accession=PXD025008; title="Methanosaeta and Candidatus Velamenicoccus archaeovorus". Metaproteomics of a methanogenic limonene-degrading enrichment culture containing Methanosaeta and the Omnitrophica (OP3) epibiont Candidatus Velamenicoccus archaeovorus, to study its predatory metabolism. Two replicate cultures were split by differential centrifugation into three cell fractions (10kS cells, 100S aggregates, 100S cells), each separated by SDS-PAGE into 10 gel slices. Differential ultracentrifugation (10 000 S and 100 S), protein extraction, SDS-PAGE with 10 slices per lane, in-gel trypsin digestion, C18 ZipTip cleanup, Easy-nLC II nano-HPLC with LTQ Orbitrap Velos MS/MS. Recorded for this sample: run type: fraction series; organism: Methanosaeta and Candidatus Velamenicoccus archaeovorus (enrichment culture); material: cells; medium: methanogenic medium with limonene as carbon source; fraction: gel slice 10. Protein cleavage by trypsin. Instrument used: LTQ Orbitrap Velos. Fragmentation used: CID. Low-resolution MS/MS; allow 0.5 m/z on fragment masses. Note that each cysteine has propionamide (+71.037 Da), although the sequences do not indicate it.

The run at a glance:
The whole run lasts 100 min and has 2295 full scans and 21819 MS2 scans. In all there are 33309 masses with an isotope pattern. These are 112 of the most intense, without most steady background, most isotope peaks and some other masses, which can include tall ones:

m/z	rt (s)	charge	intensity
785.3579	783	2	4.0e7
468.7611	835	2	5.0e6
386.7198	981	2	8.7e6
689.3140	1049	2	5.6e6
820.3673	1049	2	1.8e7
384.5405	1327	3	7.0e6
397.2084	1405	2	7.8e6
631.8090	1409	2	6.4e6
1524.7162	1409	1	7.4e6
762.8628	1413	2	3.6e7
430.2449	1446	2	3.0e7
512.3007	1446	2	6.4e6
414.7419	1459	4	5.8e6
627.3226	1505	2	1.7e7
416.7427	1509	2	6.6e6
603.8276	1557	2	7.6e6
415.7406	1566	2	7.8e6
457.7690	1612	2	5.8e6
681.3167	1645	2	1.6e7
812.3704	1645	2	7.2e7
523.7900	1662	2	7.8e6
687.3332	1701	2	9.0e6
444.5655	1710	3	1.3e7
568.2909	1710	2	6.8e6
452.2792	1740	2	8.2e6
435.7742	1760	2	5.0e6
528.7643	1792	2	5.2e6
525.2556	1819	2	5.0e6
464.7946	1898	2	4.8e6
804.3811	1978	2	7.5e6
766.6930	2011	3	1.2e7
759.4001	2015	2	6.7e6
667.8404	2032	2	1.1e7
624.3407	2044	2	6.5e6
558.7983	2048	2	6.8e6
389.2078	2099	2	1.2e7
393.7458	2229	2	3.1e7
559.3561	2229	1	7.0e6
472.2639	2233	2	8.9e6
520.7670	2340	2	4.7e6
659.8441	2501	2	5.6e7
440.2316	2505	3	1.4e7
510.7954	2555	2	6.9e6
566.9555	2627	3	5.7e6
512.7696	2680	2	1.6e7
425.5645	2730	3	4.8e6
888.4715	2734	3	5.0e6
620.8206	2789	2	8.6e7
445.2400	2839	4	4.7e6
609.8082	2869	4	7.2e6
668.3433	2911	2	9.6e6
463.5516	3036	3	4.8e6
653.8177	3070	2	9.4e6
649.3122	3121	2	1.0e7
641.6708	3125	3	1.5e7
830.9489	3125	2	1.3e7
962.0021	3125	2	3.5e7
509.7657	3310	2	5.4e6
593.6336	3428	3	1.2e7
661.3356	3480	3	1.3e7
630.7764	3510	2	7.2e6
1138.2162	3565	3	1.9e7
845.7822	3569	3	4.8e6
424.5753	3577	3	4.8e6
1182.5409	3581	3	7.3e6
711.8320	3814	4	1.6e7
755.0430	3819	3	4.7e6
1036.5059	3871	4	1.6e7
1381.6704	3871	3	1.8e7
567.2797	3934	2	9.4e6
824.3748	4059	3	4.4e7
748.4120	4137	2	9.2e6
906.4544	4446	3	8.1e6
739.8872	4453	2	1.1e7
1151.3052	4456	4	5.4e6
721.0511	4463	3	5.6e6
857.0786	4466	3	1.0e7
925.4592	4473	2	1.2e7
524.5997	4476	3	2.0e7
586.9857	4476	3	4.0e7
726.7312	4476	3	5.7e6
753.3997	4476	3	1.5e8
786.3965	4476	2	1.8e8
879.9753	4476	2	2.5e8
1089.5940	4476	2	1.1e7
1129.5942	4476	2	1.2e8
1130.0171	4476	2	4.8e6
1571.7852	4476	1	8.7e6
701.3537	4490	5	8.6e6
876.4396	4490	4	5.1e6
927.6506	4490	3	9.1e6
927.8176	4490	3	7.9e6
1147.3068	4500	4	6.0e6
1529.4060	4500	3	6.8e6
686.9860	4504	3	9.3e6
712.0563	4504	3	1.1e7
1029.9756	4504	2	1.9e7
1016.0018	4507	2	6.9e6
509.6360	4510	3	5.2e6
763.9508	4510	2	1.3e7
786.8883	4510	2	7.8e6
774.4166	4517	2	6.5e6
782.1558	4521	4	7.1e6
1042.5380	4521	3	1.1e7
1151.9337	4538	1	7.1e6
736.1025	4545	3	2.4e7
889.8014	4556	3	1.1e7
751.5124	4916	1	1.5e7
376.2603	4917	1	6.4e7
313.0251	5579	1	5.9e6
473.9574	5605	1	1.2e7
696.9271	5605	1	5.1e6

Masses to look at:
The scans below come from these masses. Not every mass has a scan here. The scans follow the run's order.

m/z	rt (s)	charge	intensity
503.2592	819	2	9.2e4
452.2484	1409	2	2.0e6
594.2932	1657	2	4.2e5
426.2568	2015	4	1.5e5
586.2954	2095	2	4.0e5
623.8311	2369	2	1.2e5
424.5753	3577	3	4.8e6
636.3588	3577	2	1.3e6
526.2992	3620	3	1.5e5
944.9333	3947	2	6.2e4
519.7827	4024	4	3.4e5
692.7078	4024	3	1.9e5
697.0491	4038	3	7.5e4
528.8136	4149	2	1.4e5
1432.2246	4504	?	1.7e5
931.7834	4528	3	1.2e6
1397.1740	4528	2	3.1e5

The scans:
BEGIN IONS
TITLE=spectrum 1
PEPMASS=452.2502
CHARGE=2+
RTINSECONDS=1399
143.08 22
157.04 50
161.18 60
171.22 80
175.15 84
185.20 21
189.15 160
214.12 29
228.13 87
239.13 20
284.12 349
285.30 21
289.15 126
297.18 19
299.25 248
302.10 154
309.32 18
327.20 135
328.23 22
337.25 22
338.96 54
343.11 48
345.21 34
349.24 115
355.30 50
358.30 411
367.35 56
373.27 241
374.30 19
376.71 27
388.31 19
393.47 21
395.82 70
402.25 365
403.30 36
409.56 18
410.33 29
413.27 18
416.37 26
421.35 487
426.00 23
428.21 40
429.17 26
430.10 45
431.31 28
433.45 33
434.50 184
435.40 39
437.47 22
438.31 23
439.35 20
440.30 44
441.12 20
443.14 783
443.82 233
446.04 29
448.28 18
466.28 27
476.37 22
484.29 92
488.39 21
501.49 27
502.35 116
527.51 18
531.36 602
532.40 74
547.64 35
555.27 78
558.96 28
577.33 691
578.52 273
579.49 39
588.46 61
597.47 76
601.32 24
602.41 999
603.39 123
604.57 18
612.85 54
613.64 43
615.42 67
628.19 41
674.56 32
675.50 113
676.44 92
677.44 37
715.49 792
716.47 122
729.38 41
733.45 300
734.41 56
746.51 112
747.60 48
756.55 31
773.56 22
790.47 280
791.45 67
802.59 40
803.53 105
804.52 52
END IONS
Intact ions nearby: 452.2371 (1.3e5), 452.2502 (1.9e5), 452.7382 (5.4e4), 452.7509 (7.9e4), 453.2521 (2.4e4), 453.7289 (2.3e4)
First choice: TSLAEINR
ID confidence: almost certain
Competing matches: nothing close
Fragment annotation: a2 (161.18); b2-18 (171.22); y1 (175.15); b2 (189.15); b3-18 (284.12); y2 (289.15); b3 or y5^2 (302.10); y6-18^2 (349.24); b4-18 (355.30); y6^2 (358.30); b4 (373.27); b4 iso1 (374.30); y3 (402.25); y3 iso1 (403.30); precursor-18^2 (443.14); b5-18 (484.29); b5 (502.35); y4 (531.36); y4 iso1 (532.40); b6-18 (597.47); y5 (602.41); y5 iso1 (603.39); b6 (615.42); y6 (715.49); y6 iso1 (716.47); b7 (729.38); y7 (802.59)

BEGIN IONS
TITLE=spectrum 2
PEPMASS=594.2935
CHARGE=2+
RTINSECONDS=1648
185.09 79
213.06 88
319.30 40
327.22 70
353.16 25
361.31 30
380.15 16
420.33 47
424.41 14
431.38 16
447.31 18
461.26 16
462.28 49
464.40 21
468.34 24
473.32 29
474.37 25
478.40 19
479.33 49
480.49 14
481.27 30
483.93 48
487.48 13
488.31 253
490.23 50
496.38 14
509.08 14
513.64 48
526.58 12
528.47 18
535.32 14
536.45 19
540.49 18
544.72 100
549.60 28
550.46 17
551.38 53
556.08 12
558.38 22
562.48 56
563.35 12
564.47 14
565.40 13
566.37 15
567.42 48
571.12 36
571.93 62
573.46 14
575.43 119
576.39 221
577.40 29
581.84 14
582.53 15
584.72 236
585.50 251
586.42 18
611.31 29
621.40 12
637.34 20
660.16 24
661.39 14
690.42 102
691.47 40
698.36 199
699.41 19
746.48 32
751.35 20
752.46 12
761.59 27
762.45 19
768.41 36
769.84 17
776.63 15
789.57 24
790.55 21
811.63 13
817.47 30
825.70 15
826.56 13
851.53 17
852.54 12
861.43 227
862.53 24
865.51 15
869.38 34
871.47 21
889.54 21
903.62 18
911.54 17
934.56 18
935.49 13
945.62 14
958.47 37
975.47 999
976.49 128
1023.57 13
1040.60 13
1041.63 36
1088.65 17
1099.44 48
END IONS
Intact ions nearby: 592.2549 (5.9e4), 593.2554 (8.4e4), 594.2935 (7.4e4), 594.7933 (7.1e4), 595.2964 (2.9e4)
First choice: VINYMM[Oxidation]TTAK
ID confidence: about even
Competing matches: VINYM[Oxidation]MTTAK - about even
Fragment annotation for the first candidate: b2 (213.06); y3 (319.30); b3 (327.22); y4 (420.33); a4 (462.28); b4-17 (473.32); y8^2 (488.31); b4 (490.23); y9^2 (544.72); y5 (567.42); precursor-18^2 (585.50); y6 (698.36); y6 iso1 (699.41); b6 (768.41); y7 (861.43); y7 iso1 (862.53); b7 (869.38); y8-17 (958.47); y8 (975.47); y8 iso1 (976.49); b9 (1041.63)

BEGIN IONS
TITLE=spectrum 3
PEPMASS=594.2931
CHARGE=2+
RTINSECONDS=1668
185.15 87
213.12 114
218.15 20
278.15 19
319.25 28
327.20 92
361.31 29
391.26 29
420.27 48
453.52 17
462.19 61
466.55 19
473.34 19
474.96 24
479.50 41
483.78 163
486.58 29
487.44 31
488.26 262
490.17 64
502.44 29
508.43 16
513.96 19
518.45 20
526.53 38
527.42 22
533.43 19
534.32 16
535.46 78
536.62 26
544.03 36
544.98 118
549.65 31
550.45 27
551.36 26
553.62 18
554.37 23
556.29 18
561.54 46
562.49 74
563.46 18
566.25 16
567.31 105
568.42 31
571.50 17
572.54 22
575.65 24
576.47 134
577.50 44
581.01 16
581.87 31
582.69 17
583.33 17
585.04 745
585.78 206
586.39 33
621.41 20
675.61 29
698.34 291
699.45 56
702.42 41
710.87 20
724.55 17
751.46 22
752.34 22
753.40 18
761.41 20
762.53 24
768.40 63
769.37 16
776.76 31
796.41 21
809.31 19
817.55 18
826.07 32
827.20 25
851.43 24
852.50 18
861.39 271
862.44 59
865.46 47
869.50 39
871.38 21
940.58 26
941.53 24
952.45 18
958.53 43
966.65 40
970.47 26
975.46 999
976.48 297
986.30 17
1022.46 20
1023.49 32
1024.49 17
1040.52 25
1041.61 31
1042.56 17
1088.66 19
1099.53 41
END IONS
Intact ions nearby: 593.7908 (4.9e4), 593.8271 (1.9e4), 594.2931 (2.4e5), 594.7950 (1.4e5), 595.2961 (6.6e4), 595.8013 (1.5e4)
First choice: VINYMM[Oxidation]TTAK
ID confidence: highly likely
Competing matches: VINYM[Oxidation]MTTAK - less likely
Fragment annotation for the first candidate: a2 (185.15); b2 (213.12); y3 (319.25); b3 (327.20); y4 (420.27); a4 (462.19); y8^2 (488.26); y9^2 (544.98); y5 (567.31); y5 iso1 (568.42); precursor-18^2 (585.04); b5 (621.41); y6 (698.34); y6 iso1 (699.45); b6 (768.40); b6 iso1 (769.37); b7-18 (851.43); y7 (861.39); y7 iso1 (862.44); b7 (869.50); b8 (970.47); y8 (975.46); y8 iso1 (976.48); b9-18 (1023.49); b9 (1041.61); b9 iso1 (1042.56)

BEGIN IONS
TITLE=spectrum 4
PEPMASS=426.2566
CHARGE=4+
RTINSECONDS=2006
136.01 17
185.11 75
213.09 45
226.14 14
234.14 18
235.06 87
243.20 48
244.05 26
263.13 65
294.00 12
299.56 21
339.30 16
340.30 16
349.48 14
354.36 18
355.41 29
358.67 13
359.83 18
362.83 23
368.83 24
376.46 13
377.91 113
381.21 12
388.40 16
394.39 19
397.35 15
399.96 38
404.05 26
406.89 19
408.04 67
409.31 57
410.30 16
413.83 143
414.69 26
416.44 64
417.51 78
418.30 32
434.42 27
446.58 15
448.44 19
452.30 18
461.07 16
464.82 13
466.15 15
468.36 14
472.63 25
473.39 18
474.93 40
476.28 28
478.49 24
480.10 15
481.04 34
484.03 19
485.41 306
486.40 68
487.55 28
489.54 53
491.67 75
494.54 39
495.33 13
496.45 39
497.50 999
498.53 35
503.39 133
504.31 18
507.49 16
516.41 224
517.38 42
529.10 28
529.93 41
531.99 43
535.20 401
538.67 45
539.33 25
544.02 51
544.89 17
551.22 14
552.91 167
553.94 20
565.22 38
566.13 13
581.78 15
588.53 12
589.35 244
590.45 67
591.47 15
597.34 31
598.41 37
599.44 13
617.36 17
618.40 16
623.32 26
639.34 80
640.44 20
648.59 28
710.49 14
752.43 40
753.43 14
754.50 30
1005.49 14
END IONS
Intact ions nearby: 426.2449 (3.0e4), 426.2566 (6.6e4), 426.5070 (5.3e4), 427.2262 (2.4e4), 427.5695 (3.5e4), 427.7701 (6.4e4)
First choice: VIGHDGQQLGVLPIKK
ID confidence: almost certain
Competing matches: nothing close
Fragment annotation: a2 (185.11); b2 (213.09); y7^2 (377.91); y8^2 (434.42); b9^2 (474.93); y4 (485.41); y4 iso1 (486.40); y14^3 (497.50); b10^2 (503.39); y15^3 (535.20); b11^2 (552.91); y5 (598.41); y5 iso1 (599.44); y12-18^2 (639.34); y12^2 (648.59); y7 (754.50)

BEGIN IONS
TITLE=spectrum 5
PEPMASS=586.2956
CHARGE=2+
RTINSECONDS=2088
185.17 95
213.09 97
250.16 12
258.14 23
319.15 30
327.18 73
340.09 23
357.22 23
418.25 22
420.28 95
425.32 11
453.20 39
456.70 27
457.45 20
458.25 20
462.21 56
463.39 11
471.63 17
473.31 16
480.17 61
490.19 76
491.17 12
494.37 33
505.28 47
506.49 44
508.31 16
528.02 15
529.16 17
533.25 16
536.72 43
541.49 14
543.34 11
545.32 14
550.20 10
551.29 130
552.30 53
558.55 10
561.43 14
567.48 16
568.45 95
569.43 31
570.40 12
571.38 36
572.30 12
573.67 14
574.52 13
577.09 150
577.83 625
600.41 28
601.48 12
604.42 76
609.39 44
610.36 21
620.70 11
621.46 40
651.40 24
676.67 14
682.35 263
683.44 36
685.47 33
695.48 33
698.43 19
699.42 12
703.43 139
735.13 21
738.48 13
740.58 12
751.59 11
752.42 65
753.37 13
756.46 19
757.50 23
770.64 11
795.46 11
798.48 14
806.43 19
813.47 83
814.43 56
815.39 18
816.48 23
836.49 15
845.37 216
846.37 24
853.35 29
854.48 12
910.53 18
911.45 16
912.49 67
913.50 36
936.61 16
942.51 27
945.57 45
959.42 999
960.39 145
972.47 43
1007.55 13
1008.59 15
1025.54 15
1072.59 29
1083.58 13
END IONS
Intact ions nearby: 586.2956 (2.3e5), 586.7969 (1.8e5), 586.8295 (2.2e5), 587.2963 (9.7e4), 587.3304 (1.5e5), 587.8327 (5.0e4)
Against scan 3, the neutral mass is about 15.99 Da lighter. The peaks in common include scan 3's b2, b3, y3 and y4. Moved by the same mass: that scan's b6 to 752.42, b7 to 853.35, y5 to 551.29, y6 to 682.35, y7 to 845.37.
First choice: VINYMMTTAK
ID confidence: almost certain
Competing matches: nothing close
Fragment annotation: a2 (185.17); b2 (213.09); y3 (319.15); b3 (327.18); y4 (420.28); a4 (462.21); y8^2 (480.17); b4 (490.19); b4 iso1 (491.17); y9^2 (536.72); y5 (551.29); y5 iso1 (552.30); precursor-18^2 (577.09); y6 (682.35); y6 iso1 (683.44); b6 (752.42); b6 iso1 (753.37); y7 (845.37); y7 iso1 (846.37); b7 (853.35); b7 iso1 (854.48); y8 (959.42); y8 iso1 (960.39); y9 (1072.59)

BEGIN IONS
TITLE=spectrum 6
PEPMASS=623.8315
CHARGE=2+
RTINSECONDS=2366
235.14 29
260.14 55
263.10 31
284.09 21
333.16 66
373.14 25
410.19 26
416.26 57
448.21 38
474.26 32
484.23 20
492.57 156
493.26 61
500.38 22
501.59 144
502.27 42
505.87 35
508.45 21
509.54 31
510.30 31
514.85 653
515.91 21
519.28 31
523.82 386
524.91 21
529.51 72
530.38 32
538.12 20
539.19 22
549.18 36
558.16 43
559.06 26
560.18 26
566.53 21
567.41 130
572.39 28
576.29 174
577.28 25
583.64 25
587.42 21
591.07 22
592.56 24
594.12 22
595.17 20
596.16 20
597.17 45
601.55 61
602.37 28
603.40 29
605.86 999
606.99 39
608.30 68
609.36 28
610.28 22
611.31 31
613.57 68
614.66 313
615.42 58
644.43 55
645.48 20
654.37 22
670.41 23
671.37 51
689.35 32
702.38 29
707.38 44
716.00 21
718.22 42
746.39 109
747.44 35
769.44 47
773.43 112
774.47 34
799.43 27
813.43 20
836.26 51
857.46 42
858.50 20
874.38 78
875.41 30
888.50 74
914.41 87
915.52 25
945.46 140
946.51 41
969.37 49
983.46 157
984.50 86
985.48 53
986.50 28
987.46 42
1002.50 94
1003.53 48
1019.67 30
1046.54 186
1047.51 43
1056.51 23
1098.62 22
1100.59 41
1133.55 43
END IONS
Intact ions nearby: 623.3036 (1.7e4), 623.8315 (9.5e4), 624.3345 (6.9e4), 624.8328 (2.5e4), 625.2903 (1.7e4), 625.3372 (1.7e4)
First choice: LSTGDEDLGVIK
ID confidence: almost certain
Competing matches: nothing close
Fragment annotation: y2 (260.14); b3-18 (284.09); y4 (416.26); b5 (474.26); y10-18^2 (514.85); y10^2 (523.82); y5 (529.51); y5 iso1 (530.38); y11^2 (567.41); precursor-18^2 (614.66); y6 (644.43); y6 iso1 (645.48); b7 (718.22); y7 (773.43); y7 iso1 (774.47); b8-18 (813.43); y9 (945.46); y9 iso1 (946.51); b10 (987.46); y10 (1046.54); y10 iso1 (1047.51); b11 (1100.59); y11 (1133.55)

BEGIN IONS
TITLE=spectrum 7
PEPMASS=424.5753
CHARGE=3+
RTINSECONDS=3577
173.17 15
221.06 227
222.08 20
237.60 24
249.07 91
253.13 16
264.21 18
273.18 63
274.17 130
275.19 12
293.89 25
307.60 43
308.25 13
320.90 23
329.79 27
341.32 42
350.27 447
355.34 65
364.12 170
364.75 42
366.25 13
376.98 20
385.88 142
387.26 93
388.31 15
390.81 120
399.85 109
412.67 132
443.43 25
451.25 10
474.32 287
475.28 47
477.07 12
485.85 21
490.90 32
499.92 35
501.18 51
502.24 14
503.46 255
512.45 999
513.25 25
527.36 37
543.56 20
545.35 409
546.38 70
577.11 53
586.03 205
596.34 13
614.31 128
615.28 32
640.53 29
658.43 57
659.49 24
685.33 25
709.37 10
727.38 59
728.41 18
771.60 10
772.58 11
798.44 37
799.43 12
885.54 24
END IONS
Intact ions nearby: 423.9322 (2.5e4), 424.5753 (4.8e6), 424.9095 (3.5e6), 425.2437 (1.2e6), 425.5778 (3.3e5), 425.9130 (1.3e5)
First choice: TFDHIIASLVR
ID confidence: almost certain
Competing matches: nothing close
Fragment annotation: a2 (221.06); y4^2 (237.60); b2 (249.07); y5^2 (273.18); y2 (274.17); b5^2 (307.60); y6^2 (329.79); b3 (364.12); y3 (387.26); y3 iso1 (388.31); b7-18^2 or y10^3 (390.81); b7^2 (399.85); b8^2 (443.43); y4 (474.32); y4 iso1 (475.28); b9^2 (499.92); b4 (501.18); b4 iso1 (502.24); y9-18^2 (503.46); y9^2 (512.45); y5-18 (527.36); y5 (545.35); y5 iso1 (546.38); y10^2 (586.03); b5 (614.31); b5 iso1 (615.28); y6 (658.43); y6 iso1 (659.49); b6 (727.38); b6 iso1 (728.41); b7 (798.44); b7 iso1 (799.43); b8 (885.54)

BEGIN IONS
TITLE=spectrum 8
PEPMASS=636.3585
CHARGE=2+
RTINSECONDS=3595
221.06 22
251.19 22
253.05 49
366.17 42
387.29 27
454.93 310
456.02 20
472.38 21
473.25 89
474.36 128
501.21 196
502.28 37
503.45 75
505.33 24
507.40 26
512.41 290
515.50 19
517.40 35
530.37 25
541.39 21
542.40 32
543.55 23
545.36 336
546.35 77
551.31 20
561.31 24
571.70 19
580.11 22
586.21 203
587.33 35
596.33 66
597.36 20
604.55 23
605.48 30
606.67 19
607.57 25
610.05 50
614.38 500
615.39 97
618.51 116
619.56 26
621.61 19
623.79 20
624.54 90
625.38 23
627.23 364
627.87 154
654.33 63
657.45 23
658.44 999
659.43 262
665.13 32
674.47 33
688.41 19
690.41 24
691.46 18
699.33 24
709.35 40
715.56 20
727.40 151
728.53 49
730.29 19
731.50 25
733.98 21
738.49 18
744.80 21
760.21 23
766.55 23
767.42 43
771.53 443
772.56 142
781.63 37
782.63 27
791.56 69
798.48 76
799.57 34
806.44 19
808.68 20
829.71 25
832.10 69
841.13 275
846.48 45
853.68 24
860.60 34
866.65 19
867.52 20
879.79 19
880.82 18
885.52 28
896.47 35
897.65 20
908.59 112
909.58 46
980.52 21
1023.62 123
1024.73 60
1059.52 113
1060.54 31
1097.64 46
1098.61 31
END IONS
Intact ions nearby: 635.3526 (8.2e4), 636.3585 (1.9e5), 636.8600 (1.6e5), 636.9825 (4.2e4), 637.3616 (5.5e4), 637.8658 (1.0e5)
The same neutral mass as scan 7, at another charge and at about the same time. Recurring here: that scan's b6, b7, b8, y3, y4, y5, y6 and y9^2.
First choice: TFDHIIASLVR
ID confidence: almost certain
Competing matches: nothing close
Fragment annotation: a2 (221.06); y3 (387.29); y8^2 (454.93); a4 (473.25); y4 (474.36); b4 (501.21); b4 iso1 (502.28); y9^2 (512.41); y5 (545.36); y5 iso1 (546.35); b5-18 (596.33); b5-18 iso1 (597.36); b5 (614.38); b5 iso1 (615.39); precursor-18^2 (627.23); y6 (658.44); y6 iso1 (659.43); b6-18 (709.35); b6 (727.40); b6 iso1 (728.53); y7 (771.53); y7 iso1 (772.56); b7 (798.48); b7 iso1 (799.57); b8-18 (867.52); b8 (885.52); y8 (908.59); y8 iso1 (909.58); b9-18 (980.52); y9 (1023.62); y9 iso1 (1024.73); b10 (1097.64); b10 iso1 (1098.61)

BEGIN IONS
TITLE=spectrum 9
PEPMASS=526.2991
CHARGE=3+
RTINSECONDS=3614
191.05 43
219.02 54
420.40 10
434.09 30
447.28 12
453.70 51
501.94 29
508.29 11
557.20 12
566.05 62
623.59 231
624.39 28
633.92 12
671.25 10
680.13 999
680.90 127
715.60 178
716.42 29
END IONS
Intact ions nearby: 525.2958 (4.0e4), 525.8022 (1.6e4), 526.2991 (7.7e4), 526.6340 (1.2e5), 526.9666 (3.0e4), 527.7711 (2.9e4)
First choice: FALDQYINLRPVK
ID confidence: almost certain
Competing matches: nothing close
Fragment annotation: a2 (191.05); b2 (219.02); b4 (447.28); y11^3 (453.70); y8^2 (501.94); y9^2 (566.05); y10^2 (623.59); y11^2 (680.13); y12^2 (715.60)

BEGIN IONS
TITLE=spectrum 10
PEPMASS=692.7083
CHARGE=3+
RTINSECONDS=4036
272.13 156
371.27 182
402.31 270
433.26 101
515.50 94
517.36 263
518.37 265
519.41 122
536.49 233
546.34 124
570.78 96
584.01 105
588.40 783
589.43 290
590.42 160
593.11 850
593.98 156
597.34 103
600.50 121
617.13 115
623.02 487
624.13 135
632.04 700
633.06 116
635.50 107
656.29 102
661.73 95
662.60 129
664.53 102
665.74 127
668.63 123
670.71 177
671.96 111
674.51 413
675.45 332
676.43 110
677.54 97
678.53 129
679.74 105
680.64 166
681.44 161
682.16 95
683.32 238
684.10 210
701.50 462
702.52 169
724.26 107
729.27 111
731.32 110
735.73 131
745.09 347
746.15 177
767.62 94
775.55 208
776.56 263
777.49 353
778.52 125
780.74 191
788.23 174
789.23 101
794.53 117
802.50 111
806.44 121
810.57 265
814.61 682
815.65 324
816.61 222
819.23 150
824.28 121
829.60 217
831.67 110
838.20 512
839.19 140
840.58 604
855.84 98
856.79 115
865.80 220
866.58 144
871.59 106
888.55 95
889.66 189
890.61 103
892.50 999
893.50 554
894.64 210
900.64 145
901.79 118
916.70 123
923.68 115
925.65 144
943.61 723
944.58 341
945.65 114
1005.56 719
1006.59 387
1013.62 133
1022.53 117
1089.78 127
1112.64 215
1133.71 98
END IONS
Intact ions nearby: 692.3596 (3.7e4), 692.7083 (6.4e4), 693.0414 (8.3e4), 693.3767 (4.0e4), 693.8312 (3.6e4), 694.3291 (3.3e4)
First choice: FRETSGVDLKELIADLNR
ID confidence: almost certain
Competing matches: nothing close
Fragment annotation: y3 (402.31); b3 (433.26); y4 (517.36); y9^2 (536.49); y5 (588.40); y5 iso1 (589.43); y10^2 (593.11); b11-18^2 (623.02); b11^2 (632.04); y6 (701.50); y6 iso1 (702.52); b13^2 (745.09); b7 (777.49); b7 iso1 (778.52); b14^2 (780.74); y7 (814.61); y7 iso1 (815.65); b15^2 (838.20); b8 (892.50); b8 iso1 (893.50); y8 (943.61); y8 iso1 (944.58); b9 (1005.56); b9 iso1 (1006.59); b10 (1133.71)

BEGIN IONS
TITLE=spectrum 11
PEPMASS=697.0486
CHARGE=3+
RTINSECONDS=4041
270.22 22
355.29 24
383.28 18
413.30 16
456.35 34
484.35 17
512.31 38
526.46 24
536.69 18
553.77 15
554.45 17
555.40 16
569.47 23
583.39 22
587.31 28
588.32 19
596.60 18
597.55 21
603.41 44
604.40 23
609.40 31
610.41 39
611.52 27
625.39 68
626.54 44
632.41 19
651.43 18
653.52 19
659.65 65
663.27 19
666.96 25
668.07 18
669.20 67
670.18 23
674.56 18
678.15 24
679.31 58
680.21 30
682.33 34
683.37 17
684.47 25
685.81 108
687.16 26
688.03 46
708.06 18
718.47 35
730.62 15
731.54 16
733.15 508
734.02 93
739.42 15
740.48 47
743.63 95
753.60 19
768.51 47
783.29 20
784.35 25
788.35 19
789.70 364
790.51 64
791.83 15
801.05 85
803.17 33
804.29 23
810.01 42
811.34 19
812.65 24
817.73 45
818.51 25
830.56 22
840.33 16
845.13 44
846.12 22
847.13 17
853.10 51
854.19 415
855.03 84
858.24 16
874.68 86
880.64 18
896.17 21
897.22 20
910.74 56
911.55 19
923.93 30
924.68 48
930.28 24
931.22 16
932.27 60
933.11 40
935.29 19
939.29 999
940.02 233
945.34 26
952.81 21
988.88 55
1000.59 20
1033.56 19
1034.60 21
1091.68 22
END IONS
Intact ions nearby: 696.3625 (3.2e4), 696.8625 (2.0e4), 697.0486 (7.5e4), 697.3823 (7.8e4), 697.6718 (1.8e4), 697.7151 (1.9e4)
First choice: IVGLELGADDYIVKPFSPR
ID confidence: almost certain
Competing matches: nothing close
Fragment annotation: b3 (270.22); b5 (512.31); y5 (603.41); y5 iso1 (604.40); b6 (625.39); b7 (682.33); b7 iso1 (683.37); y13^2 (733.15); b14^2 (743.63); y14^2 (789.70); y7 (830.56); y15^2 (854.19); y17^2 (939.29)

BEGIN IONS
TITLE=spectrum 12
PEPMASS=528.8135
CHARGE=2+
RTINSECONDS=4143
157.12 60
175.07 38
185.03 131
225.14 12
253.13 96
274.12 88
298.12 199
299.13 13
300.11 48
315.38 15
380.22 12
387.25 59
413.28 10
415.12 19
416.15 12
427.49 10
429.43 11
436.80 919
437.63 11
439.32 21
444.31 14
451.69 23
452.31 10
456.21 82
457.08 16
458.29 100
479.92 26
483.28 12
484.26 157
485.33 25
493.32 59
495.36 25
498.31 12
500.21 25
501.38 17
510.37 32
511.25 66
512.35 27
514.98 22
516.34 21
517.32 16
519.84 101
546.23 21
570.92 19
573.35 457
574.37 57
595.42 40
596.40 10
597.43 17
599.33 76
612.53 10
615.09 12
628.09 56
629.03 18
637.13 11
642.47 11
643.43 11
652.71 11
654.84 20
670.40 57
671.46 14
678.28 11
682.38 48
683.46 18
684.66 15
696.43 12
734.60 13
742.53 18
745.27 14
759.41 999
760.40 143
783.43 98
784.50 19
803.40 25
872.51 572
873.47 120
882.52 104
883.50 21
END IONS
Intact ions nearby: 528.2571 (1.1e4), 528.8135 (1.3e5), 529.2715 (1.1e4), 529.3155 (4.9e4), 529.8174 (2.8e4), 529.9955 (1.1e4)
First choice: ALLWDALVR
ID confidence: almost certain
Competing matches: nothing close
Fragment annotation: y1 (175.07); b2 (185.03); y2 (274.12); b3 (298.12); y3 (387.25); y7^2 (436.80); a4 (456.21); y4 (458.29); b4 (484.26); b4 iso1 (485.33); y8^2 (493.32); precursor-18^2 (519.84); y5 (573.35); y5 iso1 (574.37); b5 (599.33); b6 (670.40); b6 iso1 (671.46); y6 (759.41); y6 iso1 (760.40); b7 (783.43); b7 iso1 (784.50); y7 (872.51); y7 iso1 (873.47); b8 (882.52); b8 iso1 (883.50)

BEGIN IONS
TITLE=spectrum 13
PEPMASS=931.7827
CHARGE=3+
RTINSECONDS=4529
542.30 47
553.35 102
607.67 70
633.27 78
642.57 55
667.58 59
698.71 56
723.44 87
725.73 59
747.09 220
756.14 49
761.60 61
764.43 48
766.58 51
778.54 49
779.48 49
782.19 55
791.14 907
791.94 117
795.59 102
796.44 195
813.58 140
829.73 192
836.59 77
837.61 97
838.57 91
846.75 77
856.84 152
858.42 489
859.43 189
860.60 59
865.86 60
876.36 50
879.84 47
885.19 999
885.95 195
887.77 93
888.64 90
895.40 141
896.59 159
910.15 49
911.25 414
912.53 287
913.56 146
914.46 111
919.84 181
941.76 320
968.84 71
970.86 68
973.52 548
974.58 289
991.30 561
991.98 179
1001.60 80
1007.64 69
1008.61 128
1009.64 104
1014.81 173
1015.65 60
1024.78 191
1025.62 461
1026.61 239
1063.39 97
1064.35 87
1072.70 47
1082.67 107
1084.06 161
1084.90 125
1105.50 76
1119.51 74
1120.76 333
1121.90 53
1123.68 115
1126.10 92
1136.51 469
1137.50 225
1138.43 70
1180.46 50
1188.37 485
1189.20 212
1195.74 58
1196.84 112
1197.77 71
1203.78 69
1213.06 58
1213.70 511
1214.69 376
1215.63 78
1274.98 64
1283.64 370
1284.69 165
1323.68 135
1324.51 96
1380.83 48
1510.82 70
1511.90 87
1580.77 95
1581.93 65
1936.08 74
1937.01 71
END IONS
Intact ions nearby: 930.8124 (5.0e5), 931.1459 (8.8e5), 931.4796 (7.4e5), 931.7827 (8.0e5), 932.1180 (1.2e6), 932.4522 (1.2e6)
First choice: NIGNDISVVIGMPSLFYDPENVDER
ID confidence: almost certain
Competing matches: nothing close
Fragment annotation: y10^2 (642.57); b15-18^2 (747.09); b15^2 (756.14); y13^2 (791.14); b8-17 (796.44); b8 (813.58); b16^2 (829.73); y14^2 (856.84); y7 (858.42); y7 iso1 (859.43); y15^2 (885.19); b17^2 (911.25); b9 (912.53); b9 iso1 (913.56); y16^2 (941.76); y8 (973.52); y8 iso1 (974.58); y17^2 (991.30); b10-18 (1007.64); b10-17 (1008.61); b10-17 iso1 (1009.64); b10 (1025.62); b10 iso1 (1026.61); b20-18^2 (1072.70); b11 (1082.67); y19^2 (1084.06); y9-17 (1119.51); y9 (1136.51); y9 iso1 (1137.50); b22^2 (1188.37); b12-18 (1195.74); b12 (1213.70); b12 iso1 (1214.69); y10 (1283.64); y10 iso1 (1284.69); b15 (1510.82); y13 (1580.77); y13 iso1 (1581.93); b18 (1936.08); b18 iso1 (1937.01)

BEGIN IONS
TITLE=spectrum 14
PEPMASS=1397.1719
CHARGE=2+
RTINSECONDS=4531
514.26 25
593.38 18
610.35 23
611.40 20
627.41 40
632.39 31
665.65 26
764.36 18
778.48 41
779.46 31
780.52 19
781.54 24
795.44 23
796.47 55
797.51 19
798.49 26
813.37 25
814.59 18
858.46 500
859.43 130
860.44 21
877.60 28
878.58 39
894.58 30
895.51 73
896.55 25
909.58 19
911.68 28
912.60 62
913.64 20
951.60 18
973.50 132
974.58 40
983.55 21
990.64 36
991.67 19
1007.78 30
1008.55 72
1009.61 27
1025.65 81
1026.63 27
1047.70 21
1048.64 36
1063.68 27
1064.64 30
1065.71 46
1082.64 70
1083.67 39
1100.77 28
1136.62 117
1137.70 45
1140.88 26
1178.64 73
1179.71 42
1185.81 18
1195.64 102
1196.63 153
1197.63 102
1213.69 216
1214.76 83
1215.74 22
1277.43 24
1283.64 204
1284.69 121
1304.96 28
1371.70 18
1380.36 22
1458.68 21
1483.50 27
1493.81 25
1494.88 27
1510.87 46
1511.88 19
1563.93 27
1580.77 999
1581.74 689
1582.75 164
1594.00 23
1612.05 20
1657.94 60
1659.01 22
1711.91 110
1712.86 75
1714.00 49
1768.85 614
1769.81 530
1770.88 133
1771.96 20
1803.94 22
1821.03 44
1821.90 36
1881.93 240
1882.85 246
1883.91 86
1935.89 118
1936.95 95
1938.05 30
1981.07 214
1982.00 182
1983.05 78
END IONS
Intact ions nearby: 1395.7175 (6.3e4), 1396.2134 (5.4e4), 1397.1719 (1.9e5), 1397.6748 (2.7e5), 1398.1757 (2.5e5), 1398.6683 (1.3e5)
The same neutral mass as scan 13, at another charge and at about the same time. Recurring here: scan 13's b12, b15, b18, y7, y8, y9, y10 and y13.
First choice: NIGNDISVVIGMPSLFYDPENVDER
ID confidence: almost certain
Competing matches: nothing close
Fragment annotation: b5 (514.26); b6-17 (610.35); b6 (627.41); y5 (632.39); b8-18 (795.44); b8-17 (796.47); b8-17 iso1 (797.51); b8 (813.37); y7 (858.46); y7 iso1 (859.43); b9-18 (894.58); b9-17 (895.51); b9-17 iso1 (896.55); b9 (912.60); b9 iso1 (913.64); y8 (973.50); y8 iso1 (974.58); b10-17 (1008.55); b10-17 iso1 (1009.61); b10 (1025.65); b10 iso1 (1026.63); b11-18 (1064.64); b11-17 (1065.71); b11 (1082.64); b11 iso1 (1083.67); y9 (1136.62); y9 iso1 (1137.70); b12-18 (1195.64); b12-17 (1196.63); b12-17 iso1 (1197.63); b12 (1213.69); b12 iso1 (1214.76); y10 (1283.64); y10 iso1 (1284.69); b15-17 (1493.81); b15-17 iso1 (1494.88); b15 (1510.87); b15 iso1 (1511.88); y13 (1580.77); y13 iso1 (1581.74); b16 (1657.94); b16 iso1 (1659.01); y14 (1711.91); y14 iso1 (1712.86); y15 (1768.85); y15 iso1 (1769.81); b17-17 (1803.94); b17 (1821.03); b17 iso1 (1821.90); y16 (1881.93); y16 iso1 (1882.85); b18 (1935.89); b18 iso1 (1936.95); y17 (1981.07); y17 iso1 (1982.00)

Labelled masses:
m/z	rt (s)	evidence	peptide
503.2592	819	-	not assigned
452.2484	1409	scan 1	TSLAEINR
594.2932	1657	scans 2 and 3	VINYMM[Oxidation]TTAK (site uncertain)
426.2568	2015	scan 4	VIGHDGQQLGVLPIKK
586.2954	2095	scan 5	VINYMMTTAK
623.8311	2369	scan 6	LSTGDEDLGVIK
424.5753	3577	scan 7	TFDHIIASLVR
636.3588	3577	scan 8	TFDHIIASLVR
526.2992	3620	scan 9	FALDQYINLRPVK
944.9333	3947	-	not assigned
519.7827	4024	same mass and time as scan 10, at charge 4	FRETSGVDLKELIADLNR
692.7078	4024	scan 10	FRETSGVDLKELIADLNR
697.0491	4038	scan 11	IVGLELGADDYIVKPFSPR
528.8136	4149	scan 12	ALLWDALVR
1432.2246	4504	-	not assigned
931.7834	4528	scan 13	NIGNDISVVIGMPSLFYDPENVDER
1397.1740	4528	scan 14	NIGNDISVVIGMPSLFYDPENVDER